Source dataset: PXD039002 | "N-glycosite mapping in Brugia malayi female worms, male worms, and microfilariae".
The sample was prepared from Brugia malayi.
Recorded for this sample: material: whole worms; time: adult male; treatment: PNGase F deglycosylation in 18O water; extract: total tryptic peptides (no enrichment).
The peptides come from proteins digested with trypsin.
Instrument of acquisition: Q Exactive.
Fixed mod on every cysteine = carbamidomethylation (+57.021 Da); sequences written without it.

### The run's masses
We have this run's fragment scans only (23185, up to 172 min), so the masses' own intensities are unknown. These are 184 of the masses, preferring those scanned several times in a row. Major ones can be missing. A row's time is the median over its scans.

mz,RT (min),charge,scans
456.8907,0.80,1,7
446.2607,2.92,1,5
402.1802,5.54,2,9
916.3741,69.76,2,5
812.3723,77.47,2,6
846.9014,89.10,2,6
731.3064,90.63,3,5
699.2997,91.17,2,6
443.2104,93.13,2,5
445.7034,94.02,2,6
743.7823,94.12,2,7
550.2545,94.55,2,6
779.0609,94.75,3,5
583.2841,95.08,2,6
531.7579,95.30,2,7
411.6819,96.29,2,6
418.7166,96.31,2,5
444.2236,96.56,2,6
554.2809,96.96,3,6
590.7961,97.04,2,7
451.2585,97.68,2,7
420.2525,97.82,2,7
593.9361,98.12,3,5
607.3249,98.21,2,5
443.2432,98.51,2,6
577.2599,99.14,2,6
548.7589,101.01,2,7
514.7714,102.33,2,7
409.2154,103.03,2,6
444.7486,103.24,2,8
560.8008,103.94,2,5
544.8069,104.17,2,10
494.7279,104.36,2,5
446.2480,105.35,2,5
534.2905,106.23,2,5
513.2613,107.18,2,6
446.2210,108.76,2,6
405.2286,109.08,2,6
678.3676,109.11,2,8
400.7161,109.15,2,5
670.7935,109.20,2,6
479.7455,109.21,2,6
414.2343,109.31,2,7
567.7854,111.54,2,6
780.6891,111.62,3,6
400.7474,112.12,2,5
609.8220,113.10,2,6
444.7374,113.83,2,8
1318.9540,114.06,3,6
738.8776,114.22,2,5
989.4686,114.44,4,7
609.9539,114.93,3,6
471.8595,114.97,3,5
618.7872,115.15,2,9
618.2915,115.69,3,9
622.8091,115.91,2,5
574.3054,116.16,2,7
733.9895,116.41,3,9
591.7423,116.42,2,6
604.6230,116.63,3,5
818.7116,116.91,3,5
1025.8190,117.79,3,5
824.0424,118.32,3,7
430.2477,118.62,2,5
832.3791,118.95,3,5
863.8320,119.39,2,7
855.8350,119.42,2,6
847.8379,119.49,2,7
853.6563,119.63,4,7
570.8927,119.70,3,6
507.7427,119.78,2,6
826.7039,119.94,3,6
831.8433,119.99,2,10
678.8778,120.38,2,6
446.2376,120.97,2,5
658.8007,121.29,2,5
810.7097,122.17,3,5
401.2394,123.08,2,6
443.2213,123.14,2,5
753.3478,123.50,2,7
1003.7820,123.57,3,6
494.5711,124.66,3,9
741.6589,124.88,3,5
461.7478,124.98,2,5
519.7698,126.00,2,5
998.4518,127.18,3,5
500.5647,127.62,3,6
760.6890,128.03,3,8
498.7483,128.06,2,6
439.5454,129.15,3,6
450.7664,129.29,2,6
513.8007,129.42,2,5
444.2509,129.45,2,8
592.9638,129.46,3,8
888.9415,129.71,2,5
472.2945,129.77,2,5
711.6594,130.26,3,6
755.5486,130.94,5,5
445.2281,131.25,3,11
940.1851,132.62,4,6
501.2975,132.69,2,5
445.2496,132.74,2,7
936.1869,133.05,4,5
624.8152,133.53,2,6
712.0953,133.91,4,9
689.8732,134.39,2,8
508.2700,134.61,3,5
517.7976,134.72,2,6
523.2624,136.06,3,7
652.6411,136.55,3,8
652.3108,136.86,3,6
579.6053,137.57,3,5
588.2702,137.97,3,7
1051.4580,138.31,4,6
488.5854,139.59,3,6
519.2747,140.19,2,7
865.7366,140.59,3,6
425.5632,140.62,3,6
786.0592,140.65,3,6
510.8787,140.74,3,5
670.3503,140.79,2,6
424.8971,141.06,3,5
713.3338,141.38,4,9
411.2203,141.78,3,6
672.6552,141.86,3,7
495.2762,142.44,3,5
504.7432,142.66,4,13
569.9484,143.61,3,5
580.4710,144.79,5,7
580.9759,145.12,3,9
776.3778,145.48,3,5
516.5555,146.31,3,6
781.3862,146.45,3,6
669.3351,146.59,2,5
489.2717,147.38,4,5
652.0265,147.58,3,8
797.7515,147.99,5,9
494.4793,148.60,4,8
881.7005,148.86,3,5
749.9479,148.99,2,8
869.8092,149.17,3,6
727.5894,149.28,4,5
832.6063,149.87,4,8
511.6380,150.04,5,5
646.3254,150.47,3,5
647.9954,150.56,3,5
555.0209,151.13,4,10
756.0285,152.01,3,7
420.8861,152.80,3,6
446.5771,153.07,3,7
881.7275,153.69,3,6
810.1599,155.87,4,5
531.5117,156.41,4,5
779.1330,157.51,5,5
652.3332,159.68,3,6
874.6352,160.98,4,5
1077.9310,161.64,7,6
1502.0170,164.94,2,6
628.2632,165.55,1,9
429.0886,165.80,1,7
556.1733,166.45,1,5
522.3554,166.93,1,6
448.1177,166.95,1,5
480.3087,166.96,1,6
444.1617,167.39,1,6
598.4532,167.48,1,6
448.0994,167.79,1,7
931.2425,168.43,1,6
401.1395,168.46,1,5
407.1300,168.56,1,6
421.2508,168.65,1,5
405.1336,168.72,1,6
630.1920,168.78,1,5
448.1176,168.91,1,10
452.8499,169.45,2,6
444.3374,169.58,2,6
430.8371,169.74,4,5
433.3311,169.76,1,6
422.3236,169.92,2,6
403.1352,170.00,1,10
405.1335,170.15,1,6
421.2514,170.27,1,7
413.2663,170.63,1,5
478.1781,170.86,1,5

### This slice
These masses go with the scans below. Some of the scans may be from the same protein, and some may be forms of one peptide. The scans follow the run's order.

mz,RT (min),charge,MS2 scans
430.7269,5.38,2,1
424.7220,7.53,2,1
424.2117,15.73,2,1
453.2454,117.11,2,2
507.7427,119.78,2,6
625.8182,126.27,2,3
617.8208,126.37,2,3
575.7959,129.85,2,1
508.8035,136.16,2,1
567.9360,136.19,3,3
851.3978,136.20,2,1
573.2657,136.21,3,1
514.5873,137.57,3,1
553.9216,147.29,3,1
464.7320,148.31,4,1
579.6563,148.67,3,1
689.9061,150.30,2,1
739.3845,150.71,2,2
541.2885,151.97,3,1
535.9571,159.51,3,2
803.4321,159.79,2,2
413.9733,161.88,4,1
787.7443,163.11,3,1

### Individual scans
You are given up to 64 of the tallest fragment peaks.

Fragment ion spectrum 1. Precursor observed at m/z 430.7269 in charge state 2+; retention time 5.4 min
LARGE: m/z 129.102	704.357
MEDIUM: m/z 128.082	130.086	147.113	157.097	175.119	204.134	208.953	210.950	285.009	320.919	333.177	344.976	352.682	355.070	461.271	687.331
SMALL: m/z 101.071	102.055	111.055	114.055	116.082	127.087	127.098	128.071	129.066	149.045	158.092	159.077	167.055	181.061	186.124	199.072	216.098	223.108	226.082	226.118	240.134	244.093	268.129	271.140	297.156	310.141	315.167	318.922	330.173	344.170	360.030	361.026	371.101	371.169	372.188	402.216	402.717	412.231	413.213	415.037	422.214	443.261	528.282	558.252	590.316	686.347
Annotated peaks: y1 +K 147.113; y3 +GE 333.177; y4 +K 461.271; y5 +E 590.316; y6 +N 704.357; y6++ 352.682; y7++ +V 402.216; b2 +GV 157.097; b3 +N 271.140; b5 +EK 528.282; y1-NH3 130.086; y3-H2O 315.167; y4-H2O 443.261; y6-H2O 686.347; y6-NH3 687.331; y6-NH3++ 344.170; a2 129.102; precursor-NH3++ 422.214; int KG 186.124; int NE-CO 216.098; int NE-H2O 226.082; int NE 244.093; int NEK 372.188; E immonium 102.055; y7++ iso1 402.717
Proposed peptide: GVNEKGEK
Confidence: 0.95
Source protein: Phosphoglycerate kinase (bma-pgk-1, A0A0H5S3P5)

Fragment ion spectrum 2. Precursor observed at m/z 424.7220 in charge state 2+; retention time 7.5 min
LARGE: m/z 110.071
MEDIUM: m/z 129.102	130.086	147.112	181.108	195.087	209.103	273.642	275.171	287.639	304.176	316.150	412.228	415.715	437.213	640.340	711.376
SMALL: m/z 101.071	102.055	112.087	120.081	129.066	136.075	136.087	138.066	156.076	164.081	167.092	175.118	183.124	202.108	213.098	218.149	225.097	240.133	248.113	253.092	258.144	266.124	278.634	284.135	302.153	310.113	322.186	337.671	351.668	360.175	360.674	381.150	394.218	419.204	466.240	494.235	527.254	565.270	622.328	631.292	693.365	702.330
Annotated peaks: y1 +K 147.112; y2 +A 218.149; y3 +G 275.171; y4 +H 412.228; y5 +D 527.254; y6 +L 640.340; y7 +A 711.376; b2 +HA 209.103; b3 +L 322.186; b4 +D 437.213; b5++ +H 287.639; b6 +G 631.292; b6++ 316.150; b7 +A 702.330; b7++ 351.668; y1-H2O 129.102; y1-NH3 130.086; y3-NH3 258.144; y4-H2O 394.218; y6-H2O 622.328; y7-H2O 693.365; b3-H2O 304.176; b4-H2O 419.204; b5-H2O++ 278.634; a2 181.108; precursor-H2O++ 415.715; int GA-CO 101.071; int GA 129.066; int HG-CO 167.092; int HG 195.087; int DH-CO 225.097; int DH 253.092; int HGA 266.124; int DHG 310.113; int DHGA 381.150; H immonium 110.071
Proposed peptide: HALDHGAK
Confidence: 0.99
Source protein: Phosphoglycerate kinase (bma-pgk-1, A0A0H5S3P5)

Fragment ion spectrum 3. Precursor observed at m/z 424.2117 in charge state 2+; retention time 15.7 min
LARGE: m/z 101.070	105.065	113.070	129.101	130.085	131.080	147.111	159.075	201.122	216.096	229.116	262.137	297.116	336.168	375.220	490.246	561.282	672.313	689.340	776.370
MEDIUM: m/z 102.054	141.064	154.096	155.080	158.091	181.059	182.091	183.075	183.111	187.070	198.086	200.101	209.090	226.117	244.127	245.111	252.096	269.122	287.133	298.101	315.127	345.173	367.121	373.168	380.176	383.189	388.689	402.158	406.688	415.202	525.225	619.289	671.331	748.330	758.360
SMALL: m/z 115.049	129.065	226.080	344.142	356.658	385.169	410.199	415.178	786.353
Annotated peaks: y1 +K 147.111; y2 +D 262.137; y3 +I 375.220; y4 +D 490.246; y5 +A 561.282; y6 +Q 689.340; y6++ 345.173; y7 +S 776.370; y7++ 388.689; b2 +AS 159.075; b3 +Q 287.133; y1-H2O 129.101; y1-NH3 130.085; y2-H2O 244.127; y2-NH3 245.111; y6-H2O 671.331; y6-NH3 672.313; y6-H2O++ 336.168; y7-H2O 758.360; y7-NH3++ 380.176; b2-H2O 141.064; b3-H2O 269.122; a2 131.080; precursor-H2O++ 415.202; int AD 187.070; int SQ-H2O 198.086; int QA 200.101; int DI-CO 201.122; int SQ 216.096; int DI 229.116; int QAD 315.127; int DID 344.142; int SQAD 402.158; int ADID 415.178; Q immonium 101.070
Proposed peptide: ASQADIDK
Confidence: 0.99
Source protein: Phosphoglycerate kinase (bma-pgk-1, A0A0H5S3P5)

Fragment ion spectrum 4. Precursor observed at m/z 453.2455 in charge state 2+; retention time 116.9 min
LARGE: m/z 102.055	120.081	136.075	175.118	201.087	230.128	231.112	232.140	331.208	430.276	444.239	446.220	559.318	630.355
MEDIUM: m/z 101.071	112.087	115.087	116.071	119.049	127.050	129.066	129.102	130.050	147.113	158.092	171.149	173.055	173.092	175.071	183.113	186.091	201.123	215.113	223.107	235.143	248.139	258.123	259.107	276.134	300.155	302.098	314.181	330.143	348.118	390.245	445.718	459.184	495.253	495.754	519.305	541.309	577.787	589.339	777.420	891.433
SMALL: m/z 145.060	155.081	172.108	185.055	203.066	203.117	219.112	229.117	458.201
Annotated peaks: y1 +R 175.118; y2 +G 232.140; y3 +V 331.208; y4 +V 430.276; y5 +E 559.318; y6 +A 630.355; y7 +F 777.420; b2 +QF 276.134; y1-NH3 158.092; y2-NH3 215.113; y3-NH3 314.181; y5-H2O 541.309; b2-H2O 258.123; b2-NH3 259.107; b3-NH3 330.143; b4-H2O 458.201; b4-NH3 459.184; a1 101.071; a2 248.139; precursor-H2O++ 444.239; int AE-CO 173.092; int AE 201.087; int EV-CO 201.123; int FA 219.112; int EV 229.117; int AEV 300.155; E immonium 102.055; R-NH3 immonium 112.087; F immonium 120.081
Proposed peptide: QFAEVVGR
Confidence: 0.99
Source protein: Phosphoglycerate kinase (bma-pgk-1, A0A0H5S3P5)

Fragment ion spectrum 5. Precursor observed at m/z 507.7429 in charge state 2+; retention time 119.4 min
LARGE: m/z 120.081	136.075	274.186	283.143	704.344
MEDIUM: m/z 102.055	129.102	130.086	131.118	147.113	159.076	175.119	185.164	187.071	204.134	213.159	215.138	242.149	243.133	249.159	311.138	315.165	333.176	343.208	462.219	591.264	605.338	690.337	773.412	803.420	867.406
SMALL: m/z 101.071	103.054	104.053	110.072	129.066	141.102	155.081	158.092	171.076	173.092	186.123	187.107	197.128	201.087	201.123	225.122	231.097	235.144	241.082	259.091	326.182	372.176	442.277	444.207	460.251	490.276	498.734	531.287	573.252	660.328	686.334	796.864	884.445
Annotated peaks: y1 +K 147.113; y2 +G 204.134; y3 +E 333.176; y4 +E 462.219; y5 +E 591.264; y6 +L 704.344; y7 +Y 867.406; b2 +FY 311.138; y1-H2O 129.102; y1-NH3 130.086; y2-H2O 186.123; y2-NH3 187.107; y3-H2O 315.165; y4-H2O 444.207; y5-H2O 573.252; y6-H2O 686.334; a2 283.143; precursor-H2O++ 498.734; int EG-CO 159.076; int EG 187.071; int LE-CO 215.138; int LE-H2O 225.122; int EE-CO 231.097; int EE-H2O 241.082; int LE 243.133; int EE 259.091; int LEE 372.176; E immonium 102.055; F immonium 120.081; Y immonium 136.075
Proposed peptide: FYLEEEGK
Confidence: 0.99
Source protein: Phosphoglycerate kinase (bma-pgk-1, A0A0H5S3P5)
Likely also present: LQLEAADVR (2+), giving y1 175.119; b2 242.149; y2 274.186; y4 460.251; y5 531.287; y6 660.328; y7 773.412

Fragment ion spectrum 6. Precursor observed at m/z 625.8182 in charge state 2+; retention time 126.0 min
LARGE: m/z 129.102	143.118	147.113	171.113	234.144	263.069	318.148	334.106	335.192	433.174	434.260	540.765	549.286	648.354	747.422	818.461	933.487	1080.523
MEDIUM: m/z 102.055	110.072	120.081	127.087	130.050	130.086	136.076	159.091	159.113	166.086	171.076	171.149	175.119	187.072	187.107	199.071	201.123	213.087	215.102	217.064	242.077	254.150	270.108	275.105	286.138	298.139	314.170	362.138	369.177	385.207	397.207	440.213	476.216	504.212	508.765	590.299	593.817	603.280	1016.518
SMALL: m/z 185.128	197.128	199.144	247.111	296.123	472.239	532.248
Annotated peaks: y1 +K 147.113; y2 +S 234.144; y3 +T 335.192; y4 +V 434.260; y5 +D 549.286; y6 +V 648.354; y7 +V 747.422; y8 +A 818.461; y9 +D 933.487; y10 +M[Oxidation] 1080.523; y10++ 540.765; y11++ +V 590.299; b2 +AV 171.113; b3 +M[Oxidation] 318.148; b4 +D 433.174; b5 +A 504.212; b6 +V 603.280; y1-H2O 129.102; y1-NH3 130.086; y10-CH4SO 1016.518; y10-CH4SO++ 508.765; y10-NH3++ 532.248; b3-CH4SO 254.150; b4-CH4SO 369.177; b5-CH4SO 440.213; a2 143.118; a5 476.216; precursor-CH4SO++ 593.817; int VV-CO 171.149; int DA 187.072; int VD-CO 187.107; int VV 199.144; int VT 201.123; int VD 215.102; int VM[Oxidation] 247.111; int M[Oxidation]D 263.069; int DAV 286.138; int VVD 314.170; int M[Oxidation]DA 334.106; int VM[Oxidation]D 362.138; int DAVV 385.207
Proposed peptide: AVM[Oxidation]DAVVDVTSK
Confidence: 0.99
Source protein: Phosphoglycerate kinase (bma-pgk-1, A0A0H5S3P5)

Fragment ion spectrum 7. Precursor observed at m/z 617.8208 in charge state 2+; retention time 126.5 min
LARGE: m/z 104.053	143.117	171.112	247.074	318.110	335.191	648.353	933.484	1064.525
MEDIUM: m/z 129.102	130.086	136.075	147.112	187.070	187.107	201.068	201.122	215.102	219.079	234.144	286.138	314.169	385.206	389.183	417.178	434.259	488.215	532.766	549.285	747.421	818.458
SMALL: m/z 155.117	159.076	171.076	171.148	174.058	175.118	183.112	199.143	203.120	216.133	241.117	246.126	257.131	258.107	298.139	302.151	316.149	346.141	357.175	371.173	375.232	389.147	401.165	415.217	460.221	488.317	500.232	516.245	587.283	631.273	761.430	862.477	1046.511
Against scan 6, the neutral mass is about 15.99 Da lighter. Recurring here: that scan's y2, y3, y4, y5, y6, y7, y8 and y9. Moved by the same mass: that scan's b3 to 302.151, b4 to 417.178, b5 to 488.215, b6 to 587.283, y10 to 1064.525.
Annotated peaks: y1 +K 147.112; y2 +S 234.144; y3 +T 335.191; y4 +V 434.259; y5 +D 549.285; y6 +V 648.353; y7 +V 747.421; y8 +A 818.458; y9 +D 933.484; y10 +M 1064.525; y10++ 532.766; b2 +AV 171.112; b3 +M 302.151; b4 +D 417.178; b5 +A 488.215; b6 +V 587.283; y1-H2O 129.102; y1-NH3 130.086; y2-H2O 216.133; y10-H2O 1046.511; a2 143.117; a4 389.183; a5 460.221; int DA-CO 159.076; int VV-CO 171.148; int VT-H2O 183.112; int DA 187.070; int VD-CO 187.107; int VV 199.143; int VT 201.122; int VD 215.102; int MD-CO 219.079; int MD 247.074; int DAV 286.138; int DVT-H2O 298.139; int VVD 314.169; int DVT 316.149; int MDA 318.110; int VMD 346.141; int DAVV 385.206; int VDVT 415.217; M immonium 104.053
Proposed peptide: AVMDAVVDVTSK
Confidence: 0.99
Source protein: Phosphoglycerate kinase (bma-pgk-1, A0A0H5S3P5)

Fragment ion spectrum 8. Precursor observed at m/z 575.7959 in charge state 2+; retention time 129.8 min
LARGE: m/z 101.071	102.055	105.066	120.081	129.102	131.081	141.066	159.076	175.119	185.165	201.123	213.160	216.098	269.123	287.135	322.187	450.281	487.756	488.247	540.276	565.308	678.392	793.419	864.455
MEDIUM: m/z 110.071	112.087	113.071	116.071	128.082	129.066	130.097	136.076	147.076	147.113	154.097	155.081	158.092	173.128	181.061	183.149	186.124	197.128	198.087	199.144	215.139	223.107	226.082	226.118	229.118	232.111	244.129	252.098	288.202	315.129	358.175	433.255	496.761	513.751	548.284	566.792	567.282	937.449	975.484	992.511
Compared with scan 3, this peptide measures about 303.17 Da heavier. Shared peaks include scan 3's b2 and b3. Moved by the same mass: that scan's y1 to 450.281 (y3 here), y2 to 565.308 (y4 here), y3 to 678.392 (y5 here), y4 to 793.419 (y6 here), y5 to 864.455 (y7 here).
Annotated peaks: y1 +R 175.119; y2 +F 322.187; y3 +K 450.281; y4 +D 565.308; y5 +I 678.392; y6 +D 793.419; y7 +A 864.455; y8 +Q 992.511; y8++ 496.761; y9++ +S 540.276; b2 +AS 159.076; b3 +Q 287.135; b4 +A 358.175; y1-NH3 158.092; y3-NH3 433.255; y4-NH3 548.284; y8-NH3 975.484; y8-H2O++ 487.756; y8-NH3++ 488.247; b2-H2O 141.066; b3-H2O 269.123; a2 131.081; precursor-H2O++ 566.792; precursor-NH3++ 567.282; int SQ-H2O 198.087; int DI-CO 201.123; int SQ 216.098; int DI 229.118; int DK 244.129; int QAD 315.129; Q immonium 101.071; R-NH3 immonium 112.087; F immonium 120.081
Proposed peptide: ASQADIDKFR
Confidence: 0.99
Source protein: Phosphoglycerate kinase (bma-pgk-1, A0A0H5S3P5)

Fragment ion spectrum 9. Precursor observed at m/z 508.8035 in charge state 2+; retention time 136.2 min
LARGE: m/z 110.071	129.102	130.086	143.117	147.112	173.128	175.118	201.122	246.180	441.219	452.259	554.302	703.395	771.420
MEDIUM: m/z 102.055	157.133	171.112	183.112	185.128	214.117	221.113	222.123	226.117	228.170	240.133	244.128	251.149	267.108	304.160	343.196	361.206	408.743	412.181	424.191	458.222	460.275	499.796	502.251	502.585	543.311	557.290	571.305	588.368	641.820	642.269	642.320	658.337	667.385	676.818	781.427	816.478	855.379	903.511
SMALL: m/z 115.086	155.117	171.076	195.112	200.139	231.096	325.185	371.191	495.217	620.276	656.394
Annotated peaks: y1 +K 147.112; y2 +V 246.180; y3 +D 361.206; y4 +V 460.275; y5 +K 588.368; y6 +D 703.395; y7 +I 816.478; y7++ 408.743; y8 +S 903.511; y8++ 452.259; b2 +LS 201.122; b6 656.394; b7 +D 771.420; y1-H2O 129.102; y1-NH3 130.086; y2-H2O 228.170; y3-H2O 343.196; b2-H2O 183.112; a2 173.128; precursor-H2O++ 499.796; int DK 244.128; int DKVD 458.222
Proposed peptide: LSIDKVDVK
Confidence: 0.99
Source protein: Phosphoglycerate kinase (bma-pgk-1, A0A0H5S3P5)

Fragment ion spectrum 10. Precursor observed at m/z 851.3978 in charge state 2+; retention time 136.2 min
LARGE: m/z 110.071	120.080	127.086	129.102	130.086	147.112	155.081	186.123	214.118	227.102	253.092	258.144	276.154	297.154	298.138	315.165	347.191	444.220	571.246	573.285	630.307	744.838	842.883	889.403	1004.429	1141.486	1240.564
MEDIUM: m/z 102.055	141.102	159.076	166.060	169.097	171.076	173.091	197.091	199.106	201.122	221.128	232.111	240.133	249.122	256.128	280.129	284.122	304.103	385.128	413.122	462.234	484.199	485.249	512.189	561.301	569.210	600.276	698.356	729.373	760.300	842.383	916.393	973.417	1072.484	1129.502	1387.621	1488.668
Annotated peaks: y1 +K 147.112; y2 +E 276.154; y3 +A 347.191; y5 +PE 573.285; y6 +G 630.307; y7 +V 729.373; y8 +C 889.403; y9 +D 1004.429; y10 +H 1141.486; y10++ 571.246; y11 +V 1240.564; y12 +F 1387.621; y13 +T 1488.668; y13++ 744.838; b2 +NV 214.118; b3 +T 315.165; b4 +F 462.234; b5 +V 561.301; b6 +H 698.356; b8 +DC 973.417; b9 +V 1072.484; b10 +G 1129.502; y1-H2O 129.102; y1-NH3 130.086; y2-H2O 258.144; b2-NH3 197.091; b3-H2O 297.154; b3-NH3 298.138; b4-H2O 444.220; a2 186.123; precursor-H2O++ 842.383; precursor-NH3++ 842.883; int GP-CO 127.086; int GP 155.081; int PE-CO 199.106; int VT 201.122; int TF-CO 221.128; int PE 227.102; int TF 249.122; int HD 253.092; int GPE 284.122; int HDC 413.122; int TFVH 485.249; int VHDC 512.189; E immonium 102.055; H immonium 110.071; F immonium 120.080
Proposed peptide: NVTFVHDCVGPEAEK
Confidence: 0.99
Source protein: Phosphoglycerate kinase (bma-pgk-1, A0A0H5S3P5)

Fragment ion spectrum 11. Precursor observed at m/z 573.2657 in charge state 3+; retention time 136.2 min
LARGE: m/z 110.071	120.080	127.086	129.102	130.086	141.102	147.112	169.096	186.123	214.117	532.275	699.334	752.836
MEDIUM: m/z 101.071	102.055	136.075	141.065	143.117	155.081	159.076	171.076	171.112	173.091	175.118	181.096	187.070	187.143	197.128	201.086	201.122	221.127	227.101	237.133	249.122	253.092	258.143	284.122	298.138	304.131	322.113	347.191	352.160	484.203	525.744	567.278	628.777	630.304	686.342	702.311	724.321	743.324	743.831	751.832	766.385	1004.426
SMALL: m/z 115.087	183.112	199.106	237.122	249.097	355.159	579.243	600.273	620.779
Compared with scan 10, the neutral mass is about 15.99 Da heavier. The peaks in common include that scan's b2, y1, y3, y6 and y9. Moved by the same mass, divided by the ion's charge: scan 10's y10++ to 579.243, y13++ to 752.836.
Annotated peaks: y1 +K 147.112; y3 +AE 347.191; y6 +GPE 630.304; y9 +DCV 1004.426; y10++ +H[Oxidation] 579.243; y11++ +V 628.777; y12++ +F 702.311; y13++ +T 752.836; b2 +NV 214.117; y1-H2O 129.102; y1-NH3 130.086; y2-H2O 258.143; y13-H2O++ 743.831; b3-NH3 298.138; a2 186.123; int GP-CO 127.086; int GP 155.081; int EA-CO 173.091; int VT-H2O 183.112; int PE-CO 199.106; int EA 201.086; int VT 201.122; int TF-CO 221.127; int PE 227.101; int TF 249.122; int GPE 284.122; int GPEA 355.159; E immonium 102.055; H immonium 110.071; F immonium 120.080
Proposed peptide: NVTFVH[Oxidation]DCVGPEAEK
Confidence: 0.90
Source protein: Phosphoglycerate kinase (bma-pgk-1, A0A0H5S3P5)

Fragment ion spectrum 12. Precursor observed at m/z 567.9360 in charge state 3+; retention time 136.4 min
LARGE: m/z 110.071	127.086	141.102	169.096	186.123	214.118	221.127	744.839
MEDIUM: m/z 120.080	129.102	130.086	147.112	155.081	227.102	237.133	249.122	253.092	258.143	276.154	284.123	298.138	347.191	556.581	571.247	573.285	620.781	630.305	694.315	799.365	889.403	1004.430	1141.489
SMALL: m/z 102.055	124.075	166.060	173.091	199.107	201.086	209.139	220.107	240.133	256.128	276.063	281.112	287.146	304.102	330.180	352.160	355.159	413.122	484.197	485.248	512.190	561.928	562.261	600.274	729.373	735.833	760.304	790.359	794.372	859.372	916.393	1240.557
Same neutral mass as scan 10, in a different charge state and at about the same time. The peaks in common include that scan's y6, y7, y8, y9, y10, y10++, y11 and y13++.
Annotated peaks: y1 +K 147.112; y2 +E 276.154; y3 +A 347.191; y5 +PE 573.285; y5++ 287.146; y6 +G 630.305; y7 +V 729.373; y8 +C 889.403; y9 +D 1004.430; y10 +H 1141.489; y10++ 571.247; y11 +V 1240.557; y11++ 620.781; y12++ +F 694.315; y13++ +T 744.839; y14++ +V 794.372; b2 +NV 214.118; y1-H2O 129.102; y1-NH3 130.086; y2-H2O 258.143; y13-H2O++ 735.833; b3-NH3 298.138; a2 186.123; precursor-H2O+++ 561.928; precursor-NH3+++ 562.261; int GP-CO 127.086; int GP 155.081; int EA-CO 173.091; int PE-CO 199.107; int EA 201.086; int VH-CO 209.139; int TF-CO 221.127; int PE 227.102; int VH 237.133; int TF 249.122; int HD 253.092; int DC 276.063; int GPE 284.123; int VHD 352.160; int GPEA 355.159; int HDC 413.122; int TFVH 485.248; int VHDC 512.190; E immonium 102.055; H immonium 110.071; F immonium 120.080
Proposed peptide: NVTFVHDCVGPEAEK
Confidence: 0.99
Source protein: Phosphoglycerate kinase (bma-pgk-1, A0A0H5S3P5)

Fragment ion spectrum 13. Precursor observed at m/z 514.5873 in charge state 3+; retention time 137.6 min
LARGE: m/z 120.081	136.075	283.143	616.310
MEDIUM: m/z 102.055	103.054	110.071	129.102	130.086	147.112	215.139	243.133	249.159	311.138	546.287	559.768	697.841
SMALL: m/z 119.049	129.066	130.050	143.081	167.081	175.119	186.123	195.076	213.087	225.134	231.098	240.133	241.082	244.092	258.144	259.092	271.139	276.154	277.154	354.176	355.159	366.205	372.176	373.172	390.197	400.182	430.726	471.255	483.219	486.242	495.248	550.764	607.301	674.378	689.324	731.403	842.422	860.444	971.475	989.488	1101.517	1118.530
Compared with scan 5, this peptide measures about 527.27 Da heavier. Recurring here: scan 5's b2 and y1. Moved by the same mass: scan 5's y2 to 731.403 (y7 here), y3 to 860.444 (y8 here), y4 to 989.488 (y9 here), y5 to 1118.530 (y10 here).
Annotated peaks: y1 +K 147.112; y2 +E 276.154; y3 +N 390.197; y5 +GV 546.287; y6 +K 674.378; y7 +G 731.403; y7++ 366.205; y8 +E 860.444; y8++ 430.726; y9 +E 989.488; y9++ 495.248; y10 +E 1118.530; y10++ 559.768; y11++ +L 616.310; y12++ +Y 697.841; b2 +FY 311.138; y1-H2O 129.102; y1-NH3 130.086; y2-H2O 258.144; y3-NH3 373.172; y4-H2O 471.255; y9-H2O 971.475; y9-H2O++ 486.242; y10-H2O++ 550.764; y11-H2O++ 607.301; b12-H2O++ 689.324; a2 283.143; int GK 186.123; int LE-CO 215.139; int EE-CO 231.098; int EE-H2O 241.082; int LE 243.133; int NE 244.092; int YL-CO 249.159; int EE 259.092; int GVN 271.139; int YL 277.154; int LEE 372.176; int GVNE 400.182; E immonium 102.055; F immonium 120.081; Y immonium 136.075
Proposed peptide: FYLEEEGKGVNEK
Confidence: 0.99
Source protein: Phosphoglycerate kinase (bma-pgk-1, A0A0H5S3P5)

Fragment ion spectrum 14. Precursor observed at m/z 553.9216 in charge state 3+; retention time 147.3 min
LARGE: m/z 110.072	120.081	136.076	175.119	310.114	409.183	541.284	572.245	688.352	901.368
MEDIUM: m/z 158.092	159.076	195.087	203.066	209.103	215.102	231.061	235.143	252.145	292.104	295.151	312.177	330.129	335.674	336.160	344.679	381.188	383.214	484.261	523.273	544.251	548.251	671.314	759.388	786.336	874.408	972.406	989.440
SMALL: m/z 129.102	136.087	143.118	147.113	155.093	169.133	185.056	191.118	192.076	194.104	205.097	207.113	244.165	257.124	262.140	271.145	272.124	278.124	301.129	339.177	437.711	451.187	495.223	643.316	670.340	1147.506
Annotated peaks: y1 +R 175.119; y2 +H 312.177; y3 +A 383.214; y4 +T 484.261; y5 +G 541.284; y5++ 271.145; y6 +F 688.352; y6++ 344.679; y7 +A 759.388; y8 +D 874.408; y8++ 437.711; y9 +N[Deamidated] 989.440; y9++ 495.223; b2 +HG 195.087; b3 +D 310.114; b4 +V 409.183; b4++ 205.097; b5 +Y 572.245; b6 +V 671.314; b6++ 336.160; b7 +N[Deamidated] 786.336; b8 +D 901.368; b8++ 451.187; b9 +A 972.406; y1-NH3 158.092; y2-NH3 295.151; y5-H2O 523.273; y5-H2O++ 262.140; y6-H2O 670.340; y6-H2O++ 335.674; b3-H2O 292.104; a4 381.188; a5 544.251; a6 643.316; int GT 159.076; int N[Deamidated]D-CO 203.066; int AH 209.103; int DV 215.102; int N[Deamidated]D 231.061; int GDV 272.124; int VN[Deamidated]D 330.129; H immonium 110.072; F immonium 120.081; Y immonium 136.076
Proposed peptide: HGDVYVN[Deamidated]DAFGTAHR
Confidence: 0.99
Source protein: Phosphoglycerate kinase (bma-pgk-1, A0A0H5S3P5)

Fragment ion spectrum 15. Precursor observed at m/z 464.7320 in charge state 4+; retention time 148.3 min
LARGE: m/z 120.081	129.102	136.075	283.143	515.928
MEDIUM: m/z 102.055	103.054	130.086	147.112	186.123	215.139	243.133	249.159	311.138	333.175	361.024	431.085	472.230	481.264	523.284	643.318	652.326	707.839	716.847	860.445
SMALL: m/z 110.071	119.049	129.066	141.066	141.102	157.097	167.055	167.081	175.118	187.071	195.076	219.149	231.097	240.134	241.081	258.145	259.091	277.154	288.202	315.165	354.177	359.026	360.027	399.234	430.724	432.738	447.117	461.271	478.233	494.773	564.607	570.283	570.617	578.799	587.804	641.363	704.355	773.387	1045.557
Relative to scan 13, the neutral mass is about 314.16 Da heavier. Recurring here: scan 13's b2 and y1. Shifted by that mass, divided by the ion's charge: that scan's y3 to 704.355 (y6 here), y5 to 860.445 (y8 here), y7 to 1045.557 (y10 here), y7++ to 523.284 (y10++ here), y8++ to 587.804 (y11++ here).
Annotated peaks: y1 +K 147.112; y3 +GE 333.175; y4 +K 461.271; y6 +NE 704.355; y8 +GV 860.445; y8++ 430.724; y9++ +K 494.773; y10 +G 1045.557; y10++ 523.284; y11++ +E 587.804; y12++ +E 652.326; y13++ +E 716.847; y13+++ 478.233; y14++ +L 773.387; y14+++ 515.928; y15+++ +Y 570.283; b2 +FY 311.138; y1-H2O 129.102; y1-NH3 130.086; y2-H2O 258.145; y3-H2O 315.165; y11-H2O++ 578.799; y12-H2O++ 643.318; y13-H2O++ 707.839; a2 283.143; int GV 157.097; int GK 186.123; int EG 187.071; int LE-CO 215.139; int EE-CO 231.097; int EE-H2O 241.081; int LE 243.133; int YL-CO 249.159; int EE 259.091; int YL 277.154; int KGVN 399.234; E immonium 102.055; F immonium 120.081; Y immonium 136.075; y15+++ iso1 570.617
Proposed peptide: FYLEEEGKGVNEKGEK
Confidence: 0.99
Source protein: Phosphoglycerate kinase (bma-pgk-1, A0A0H5S3P5)

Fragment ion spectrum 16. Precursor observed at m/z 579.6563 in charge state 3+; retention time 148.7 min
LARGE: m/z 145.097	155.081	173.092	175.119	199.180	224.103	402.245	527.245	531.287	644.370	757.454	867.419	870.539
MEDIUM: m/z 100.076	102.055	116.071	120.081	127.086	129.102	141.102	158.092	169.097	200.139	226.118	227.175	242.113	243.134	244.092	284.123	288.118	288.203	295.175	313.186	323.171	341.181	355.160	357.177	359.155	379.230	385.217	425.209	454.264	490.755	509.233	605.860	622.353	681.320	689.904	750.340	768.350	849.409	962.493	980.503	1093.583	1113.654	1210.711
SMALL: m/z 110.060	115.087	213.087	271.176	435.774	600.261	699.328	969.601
Annotated peaks: y1 +R 175.119; y2 +L 288.203; y3 +N 402.245; y4 +E 531.287; y5 +L 644.370; y6 +L 757.454; y6++ 379.230; y7 +I 870.539; y7++ 435.774; y8 +V 969.601; y10 +GS 1113.654; y11 +P 1210.711; y11++ 605.860; y13++ +PA 689.904; b2 +AT 173.092; b4 +AD 359.155; b6 +PA 527.245; b8 +PG 681.320; b9 +S 768.350; b10 +V 867.419; b11 +I 980.503; b12 +L 1093.583; y1-NH3 158.092; y2-NH3 271.176; y3-NH3 385.217; b2-H2O 155.081; b3-H2O 226.118; b6-H2O 509.233; b9-H2O 750.340; b10-H2O 849.409; b11-H2O 962.493; a2 145.097; int PA-CO 141.102; int PA 169.097; int IL-CO 199.180; int DP 213.087; int PGS-H2O 224.103; int IL 227.175; int PGS 242.113; int LE 243.134; int EN 244.092; int ADP 284.123; int TAD 288.118; int PAPG 323.171; int PGSV 341.181; int ADPA 355.160; int LEN 357.177; int PGSVI 454.264; E immonium 102.055
Proposed peptide: ATADPAPGSVILLENLR
Confidence: 0.99
Source protein: Phosphoglycerate kinase (bma-pgk-1, A0A0H5S3P5)

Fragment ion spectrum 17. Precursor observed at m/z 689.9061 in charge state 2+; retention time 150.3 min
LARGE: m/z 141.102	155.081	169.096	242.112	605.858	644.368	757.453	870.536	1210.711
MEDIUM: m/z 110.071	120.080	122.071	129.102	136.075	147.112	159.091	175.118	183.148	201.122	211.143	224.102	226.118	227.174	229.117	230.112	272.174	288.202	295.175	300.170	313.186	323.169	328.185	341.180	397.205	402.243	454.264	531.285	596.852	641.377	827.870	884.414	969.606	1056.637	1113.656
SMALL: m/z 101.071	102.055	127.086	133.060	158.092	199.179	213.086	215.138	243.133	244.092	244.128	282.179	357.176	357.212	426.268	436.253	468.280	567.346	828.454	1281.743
Relative to scan 16, this peptide measures about 358.15 Da lighter. Shared peaks include that scan's y4, y5, y6, y7, y8, y10, y11 and y11++. Moved by the same mass: scan 16's b6 to 169.096 (b2 here), b8 to 323.169 (b4 here).
Annotated peaks: y1 +R 175.118; y2 +L 288.202; y3 +N 402.243; y4 +E 531.285; y5 +L 644.368; y6 +L 757.453; y7 +I 870.536; y8 +V 969.606; y9 +S 1056.637; y10 +G 1113.656; y11 +P 1210.711; y11++ 605.858; y12 +A 1281.743; y12++ 641.377; b2 +PA 169.096; b4 +PG 323.169; y1-NH3 158.092; y11-H2O++ 596.852; a2 141.102; a4 295.175; int PG-CO 127.086; int PG 155.081; int IL-CO 199.179; int LE-CO 215.138; int PGS-H2O 224.102; int APG 226.118; int IL 227.174; int PGS 242.112; int LE 243.133; int EN 244.092; int GSV 244.128; int PGSV 341.180; int LEN 357.176; int GSVI 357.212; int PGSVI 454.264; int PGSVIL 567.346; E immonium 102.055
Proposed peptide: PAPGSVILLENLR
Confidence: 0.99
Source protein: Phosphoglycerate kinase (bma-pgk-1, A0A0H5S3P5)

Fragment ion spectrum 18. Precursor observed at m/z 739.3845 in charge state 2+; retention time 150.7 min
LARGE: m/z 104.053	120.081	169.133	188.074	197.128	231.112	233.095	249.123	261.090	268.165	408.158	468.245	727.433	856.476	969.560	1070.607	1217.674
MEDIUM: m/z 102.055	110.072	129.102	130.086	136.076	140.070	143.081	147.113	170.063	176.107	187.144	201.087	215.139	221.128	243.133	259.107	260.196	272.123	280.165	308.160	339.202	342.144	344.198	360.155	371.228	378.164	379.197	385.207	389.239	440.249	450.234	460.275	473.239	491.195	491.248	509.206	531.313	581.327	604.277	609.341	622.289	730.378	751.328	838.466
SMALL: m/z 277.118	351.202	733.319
Annotated peaks: y1 +K 147.113; y2 +L 260.196; y3 +E 389.239; y4 +A 460.275; y5 +A 531.313; y7 +PV 727.433; y8 +E 856.476; y9 +L 969.560; y10 +T 1070.607; y11 +F 1217.674; y11++ 609.341; b2 +ME 261.090; b3 +F 408.158; b4 +T 509.206; b5 +L 622.289; b6 +E 751.328; y1-H2O 129.102; y1-NH3 130.086; y3-H2O 371.228; y8-H2O 838.466; b4-H2O 491.195; b5-H2O 604.277; b6-H2O 733.319; a2 233.095; precursor-H2O++ 730.378; int AA 143.081; int PV-CO 169.133; int TL-CO 187.144; int PV 197.128; int AE 201.087; int TL 215.139; int FT-CO 221.128; int FT-H2O 231.112; int LE 243.133; int FT 249.123; int EF-H2O 259.107; int PVA 268.165; int AAE 272.123; int EF 277.118; int PVAA 339.202; int EFT-H2O 360.155; int EFT 378.164; int AAEL 385.207; int PVAAE 468.245; int EFTL 491.248; int PVAAEL 581.327; E immonium 102.055; M immonium 104.053; F immonium 120.081
Proposed peptide: MEFTLEPVAAELK
Confidence: 0.99
Source protein: Phosphoglycerate kinase (bma-pgk-1, A0A0H5S3P5)

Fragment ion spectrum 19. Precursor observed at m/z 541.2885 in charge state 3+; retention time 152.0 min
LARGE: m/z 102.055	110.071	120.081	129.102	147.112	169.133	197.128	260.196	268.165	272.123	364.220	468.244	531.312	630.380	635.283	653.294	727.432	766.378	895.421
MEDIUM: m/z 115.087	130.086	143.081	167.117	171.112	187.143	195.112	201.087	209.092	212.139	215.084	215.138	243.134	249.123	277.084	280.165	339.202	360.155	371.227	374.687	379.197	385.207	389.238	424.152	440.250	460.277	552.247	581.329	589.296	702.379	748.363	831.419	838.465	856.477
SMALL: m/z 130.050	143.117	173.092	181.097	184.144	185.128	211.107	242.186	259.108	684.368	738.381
Against scan 18, the neutral mass is about 144.09 Da heavier. Recurring here: that scan's y1, y2, y3, y4, y5, y7 and y8. Shifted by that mass: that scan's b3 to 552.247 (b4 here), b4 to 653.294 (b5 here), b5 to 766.378 (b6 here), b6 to 895.421 (b7 here).
Annotated peaks: y1 +K 147.112; y2 +L 260.196; y3 +E 389.238; y4 +A 460.277; y5 +A 531.312; y6 +V 630.380; y7 +P 727.432; y7++ 364.220; y8 +E 856.477; b4 552.247; b5 +T 653.294; b6 +L 766.378; b7 +E 895.421; b13++ 738.381; y1-H2O 129.102; y1-NH3 130.086; y2-H2O 242.186; y3-H2O 371.227; y8-H2O 838.465; b2-CH4SO 212.139; b2-NH3 259.108; b5-CH4SO 589.296; b5-H2O 635.283; b6-CH4SO 702.379; b6-H2O 748.363; b6-H2O++ 374.687; b7-CH4SO 831.419; int AA-CO 115.087; int AA 143.081; int VA-CO 143.117; int PV-CO 169.133; int VA 171.112; int AE-CO 173.092; int TL-CO 187.143; int PV 197.128; int AE 201.087; int TL 215.138; int LE 243.134; int FT 249.123; int PVA 268.165; int AAE 272.123; int M[Oxidation]E 277.084; int PVAA 339.202; int AAEL 385.207; int M[Oxidation]EF 424.152; int PVAAE 468.244; int PVAAEL 581.329; E immonium 102.055; F immonium 120.081
Proposed peptide: KM[Oxidation]EFTLEPVAAELK
Confidence: 0.99
Source protein: Phosphoglycerate kinase (bma-pgk-1, A0A0H5S3P5)

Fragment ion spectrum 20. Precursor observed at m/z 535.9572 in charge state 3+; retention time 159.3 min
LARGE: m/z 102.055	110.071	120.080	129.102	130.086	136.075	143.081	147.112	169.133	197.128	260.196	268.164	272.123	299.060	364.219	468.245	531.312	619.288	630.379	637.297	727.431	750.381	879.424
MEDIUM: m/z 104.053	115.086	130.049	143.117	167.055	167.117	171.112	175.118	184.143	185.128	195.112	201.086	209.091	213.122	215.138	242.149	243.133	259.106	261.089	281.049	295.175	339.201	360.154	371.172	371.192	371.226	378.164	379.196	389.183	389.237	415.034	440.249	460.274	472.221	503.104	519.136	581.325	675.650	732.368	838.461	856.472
Relative to scan 19, the neutral mass is about 15.99 Da lighter. The peaks in common include that scan's y2, y3, y4, y5, y6, y7, y7++ and y8. Shifted by that mass: scan 19's b5 to 637.297, b6 to 750.381, b7 to 879.424.
Annotated peaks: y1 +K 147.112; y2 +L 260.196; y3 +E 389.237; y4 +A 460.274; y5 +A 531.312; y6 +V 630.379; y7 +P 727.431; y7++ 364.219; y8 +E 856.472; b3 +KME 389.183; b5 +FT 637.297; b6 +L 750.381; b7 +E 879.424; y1-H2O 129.102; y1-NH3 130.086; y3-H2O 371.226; y8-H2O 838.461; b3-H2O 371.172; b5-H2O 619.288; b6-H2O 732.368; int AA-CO 115.086; int AA 143.081; int VA-CO 143.117; int PV-CO 169.133; int VA 171.112; int PV 197.128; int AE 201.086; int TL 215.138; int VAA 242.149; int LE 243.133; int ME 261.089; int PVA 268.164; int AAE 272.123; int PVAA 339.201; int EFT-H2O 360.154; int VAAE 371.192; int EFT 378.164; int PVAAE 468.245; int PVAAEL 581.325; E immonium 102.055; M immonium 104.053; F immonium 120.080
Proposed peptide: KMEFTLEPVAAELK
Confidence: 0.99
Source protein: Phosphoglycerate kinase (bma-pgk-1, A0A0H5S3P5)

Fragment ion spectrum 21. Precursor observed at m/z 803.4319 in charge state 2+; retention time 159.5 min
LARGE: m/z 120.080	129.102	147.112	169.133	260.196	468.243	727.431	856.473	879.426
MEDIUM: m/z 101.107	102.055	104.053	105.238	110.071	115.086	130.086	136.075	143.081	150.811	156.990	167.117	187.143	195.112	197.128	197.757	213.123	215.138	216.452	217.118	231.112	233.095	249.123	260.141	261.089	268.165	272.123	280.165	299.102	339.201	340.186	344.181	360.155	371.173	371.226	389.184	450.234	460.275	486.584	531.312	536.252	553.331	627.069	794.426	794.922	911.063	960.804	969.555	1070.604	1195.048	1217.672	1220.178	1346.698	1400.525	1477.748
The same neutral mass as scan 20, at another charge and at about the same time. Recurring here: scan 20's b3, b7, y1, y2, y4, y5, y7 and y8.
Annotated peaks: y1 +K 147.112; y2 +L 260.196; y4 +AE 460.275; y5 +A 531.312; y7 +PV 727.431; y8 +E 856.473; y9 +L 969.555; y10 +T 1070.604; y11 +F 1217.672; y13 +ME 1477.748; b2 +KM 260.141; b3 +E 389.184; b4 +F 536.252; b7 +TLE 879.426; y1-H2O 129.102; y1-NH3 130.086; y3-H2O 371.226; b3-H2O 371.173; a1 101.107; precursor-H2O++ 794.426; precursor-NH3++ 794.922; int AA-CO 115.086; int AA 143.081; int PV-CO 169.133; int TL-CO 187.143; int PV 197.128; int TL 215.138; int FT-H2O 231.112; int ME-CO 233.095; int FT 249.123; int ME 261.089; int PVA 268.165; int AAE 272.123; int PVAA 339.201; int LEP 340.186; int TLE 344.181; int PVAAE 468.243; E immonium 102.055; M immonium 104.053; F immonium 120.080
Proposed peptide: KMEFTLEPVAAELK
Confidence: 0.99
Source protein: Phosphoglycerate kinase (bma-pgk-1, A0A0H5S3P5)

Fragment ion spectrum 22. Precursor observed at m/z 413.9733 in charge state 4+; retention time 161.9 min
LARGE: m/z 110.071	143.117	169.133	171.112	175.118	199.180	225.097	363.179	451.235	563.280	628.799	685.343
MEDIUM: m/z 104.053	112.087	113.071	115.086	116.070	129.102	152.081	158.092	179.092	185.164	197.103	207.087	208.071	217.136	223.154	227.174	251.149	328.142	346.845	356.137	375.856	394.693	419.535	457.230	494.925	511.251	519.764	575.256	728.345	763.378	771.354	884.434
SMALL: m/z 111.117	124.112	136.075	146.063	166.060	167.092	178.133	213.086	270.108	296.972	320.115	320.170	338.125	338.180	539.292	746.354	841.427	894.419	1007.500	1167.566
Annotated peaks: y1 +R 175.118; y3 +GM 363.179; y5 +PD 575.256; y7++ +GR 394.693; y8++ +L 451.235; y9++ +H 519.764; y9+++ 346.845; y10++ +S 563.280; y10+++ 375.856; y11++ +M 628.799; y11+++ 419.535; y12++ +L 685.343; y12+++ 457.230; y13+++ +I 494.925; b2 +AV 171.112; y1-NH3 158.092; y7-NH3 771.354; y8-NH3 884.434; y9-NH3++ 511.251; a2 143.117; int SH-CO 197.103; int IL-CO 199.180; int SH-H2O 207.087; int PD 213.086; int HL-CO 223.154; int SH 225.097; int IL 227.174; int HL 251.149; int PDG 270.108; int SHL-H2O 320.170; int MSH-H2O 338.125; int SHL 338.180; int MSH 356.137; M immonium 104.053; H immonium 110.071; R-NH3 immonium 112.087
Proposed peptide: AVILMSHLGRPDGMR
Confidence: 0.99
Source protein: Phosphoglycerate kinase (bma-pgk-1, A0A0H5S3P5)

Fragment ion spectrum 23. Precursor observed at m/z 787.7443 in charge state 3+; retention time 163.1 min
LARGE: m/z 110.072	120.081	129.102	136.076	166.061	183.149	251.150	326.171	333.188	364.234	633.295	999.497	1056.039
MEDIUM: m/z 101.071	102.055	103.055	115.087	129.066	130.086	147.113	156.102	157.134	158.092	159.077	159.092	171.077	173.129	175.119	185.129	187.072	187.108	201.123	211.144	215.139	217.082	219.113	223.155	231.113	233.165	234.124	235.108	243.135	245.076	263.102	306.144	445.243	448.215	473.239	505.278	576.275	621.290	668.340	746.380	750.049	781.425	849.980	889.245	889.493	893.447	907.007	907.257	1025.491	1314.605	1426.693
Annotated peaks: y1 +K 147.113; y12 1426.693; y17++ 999.497; y18++ +L 1056.039; y19+++ +H 750.049; b2 +IH 251.150; b3 +L 364.234; y1-H2O 129.102; y1-NH3 130.086; a2 223.155; int PID 326.171; int PIDF 473.239; Q immonium 101.071; E immonium 102.055; H immonium 110.072; F immonium 120.081
Proposed peptide: IHLPIDFVIADDFKEDAQFK
Confidence: 0.60
Source protein: Phosphoglycerate kinase (bma-pgk-1, A0A0H5S3P5), if the peptide is right

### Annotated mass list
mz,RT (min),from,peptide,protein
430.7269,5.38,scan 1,GVNEKGEK,bma-pgk-1
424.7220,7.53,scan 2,HALDHGAK,bma-pgk-1
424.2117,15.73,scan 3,ASQADIDK,bma-pgk-1
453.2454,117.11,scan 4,QFAEVVGR,bma-pgk-1
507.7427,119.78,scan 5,FYLEEEGK,bma-pgk-1
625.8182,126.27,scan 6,AVM[Oxidation]DAVVDVTSK,bma-pgk-1
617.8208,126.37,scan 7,AVMDAVVDVTSK,bma-pgk-1
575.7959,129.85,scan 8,ASQADIDKFR,bma-pgk-1
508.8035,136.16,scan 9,LSIDKVDVK,bma-pgk-1
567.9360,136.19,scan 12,NVTFVHDCVGPEAEK,bma-pgk-1
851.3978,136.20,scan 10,NVTFVHDCVGPEAEK,bma-pgk-1
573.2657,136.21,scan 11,NVTFVH[Oxidation]DCVGPEAEK,bma-pgk-1
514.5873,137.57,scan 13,FYLEEEGKGVNEK,bma-pgk-1
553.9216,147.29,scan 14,HGDVYVN[Deamidated]DAFGTAHR,bma-pgk-1
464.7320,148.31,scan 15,FYLEEEGKGVNEKGEK,bma-pgk-1
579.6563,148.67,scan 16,ATADPAPGSVILLENLR,bma-pgk-1
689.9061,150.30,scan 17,PAPGSVILLENLR,bma-pgk-1
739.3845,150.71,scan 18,MEFTLEPVAAELK,bma-pgk-1
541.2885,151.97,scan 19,KM[Oxidation]EFTLEPVAAELK,bma-pgk-1
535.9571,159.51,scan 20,KMEFTLEPVAAELK,bma-pgk-1
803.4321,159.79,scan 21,KMEFTLEPVAAELK,bma-pgk-1
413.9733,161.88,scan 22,AVILMSHLGRPDGMR,bma-pgk-1
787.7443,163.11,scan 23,IHLPIDFVIADDFKEDAQFK (uncertain),"bma-pgk-1, if the peptide is right"

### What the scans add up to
- Scans 1, 2, 3, 4, 5, 6, 7, 8, 9, 10, 11, 12, 13, 14, 15, 16, 17, 18, 19, 20, 21 and 22: 17 peptides of Phosphoglycerate kinase (bma-pgk-1, A0A0H5S3P5). These scans cover residues 6-14, 48-84, 90-137, 140-149, 155-169, 321-328 and 352-363 of its 415 residues. Scan 23 may belong here too.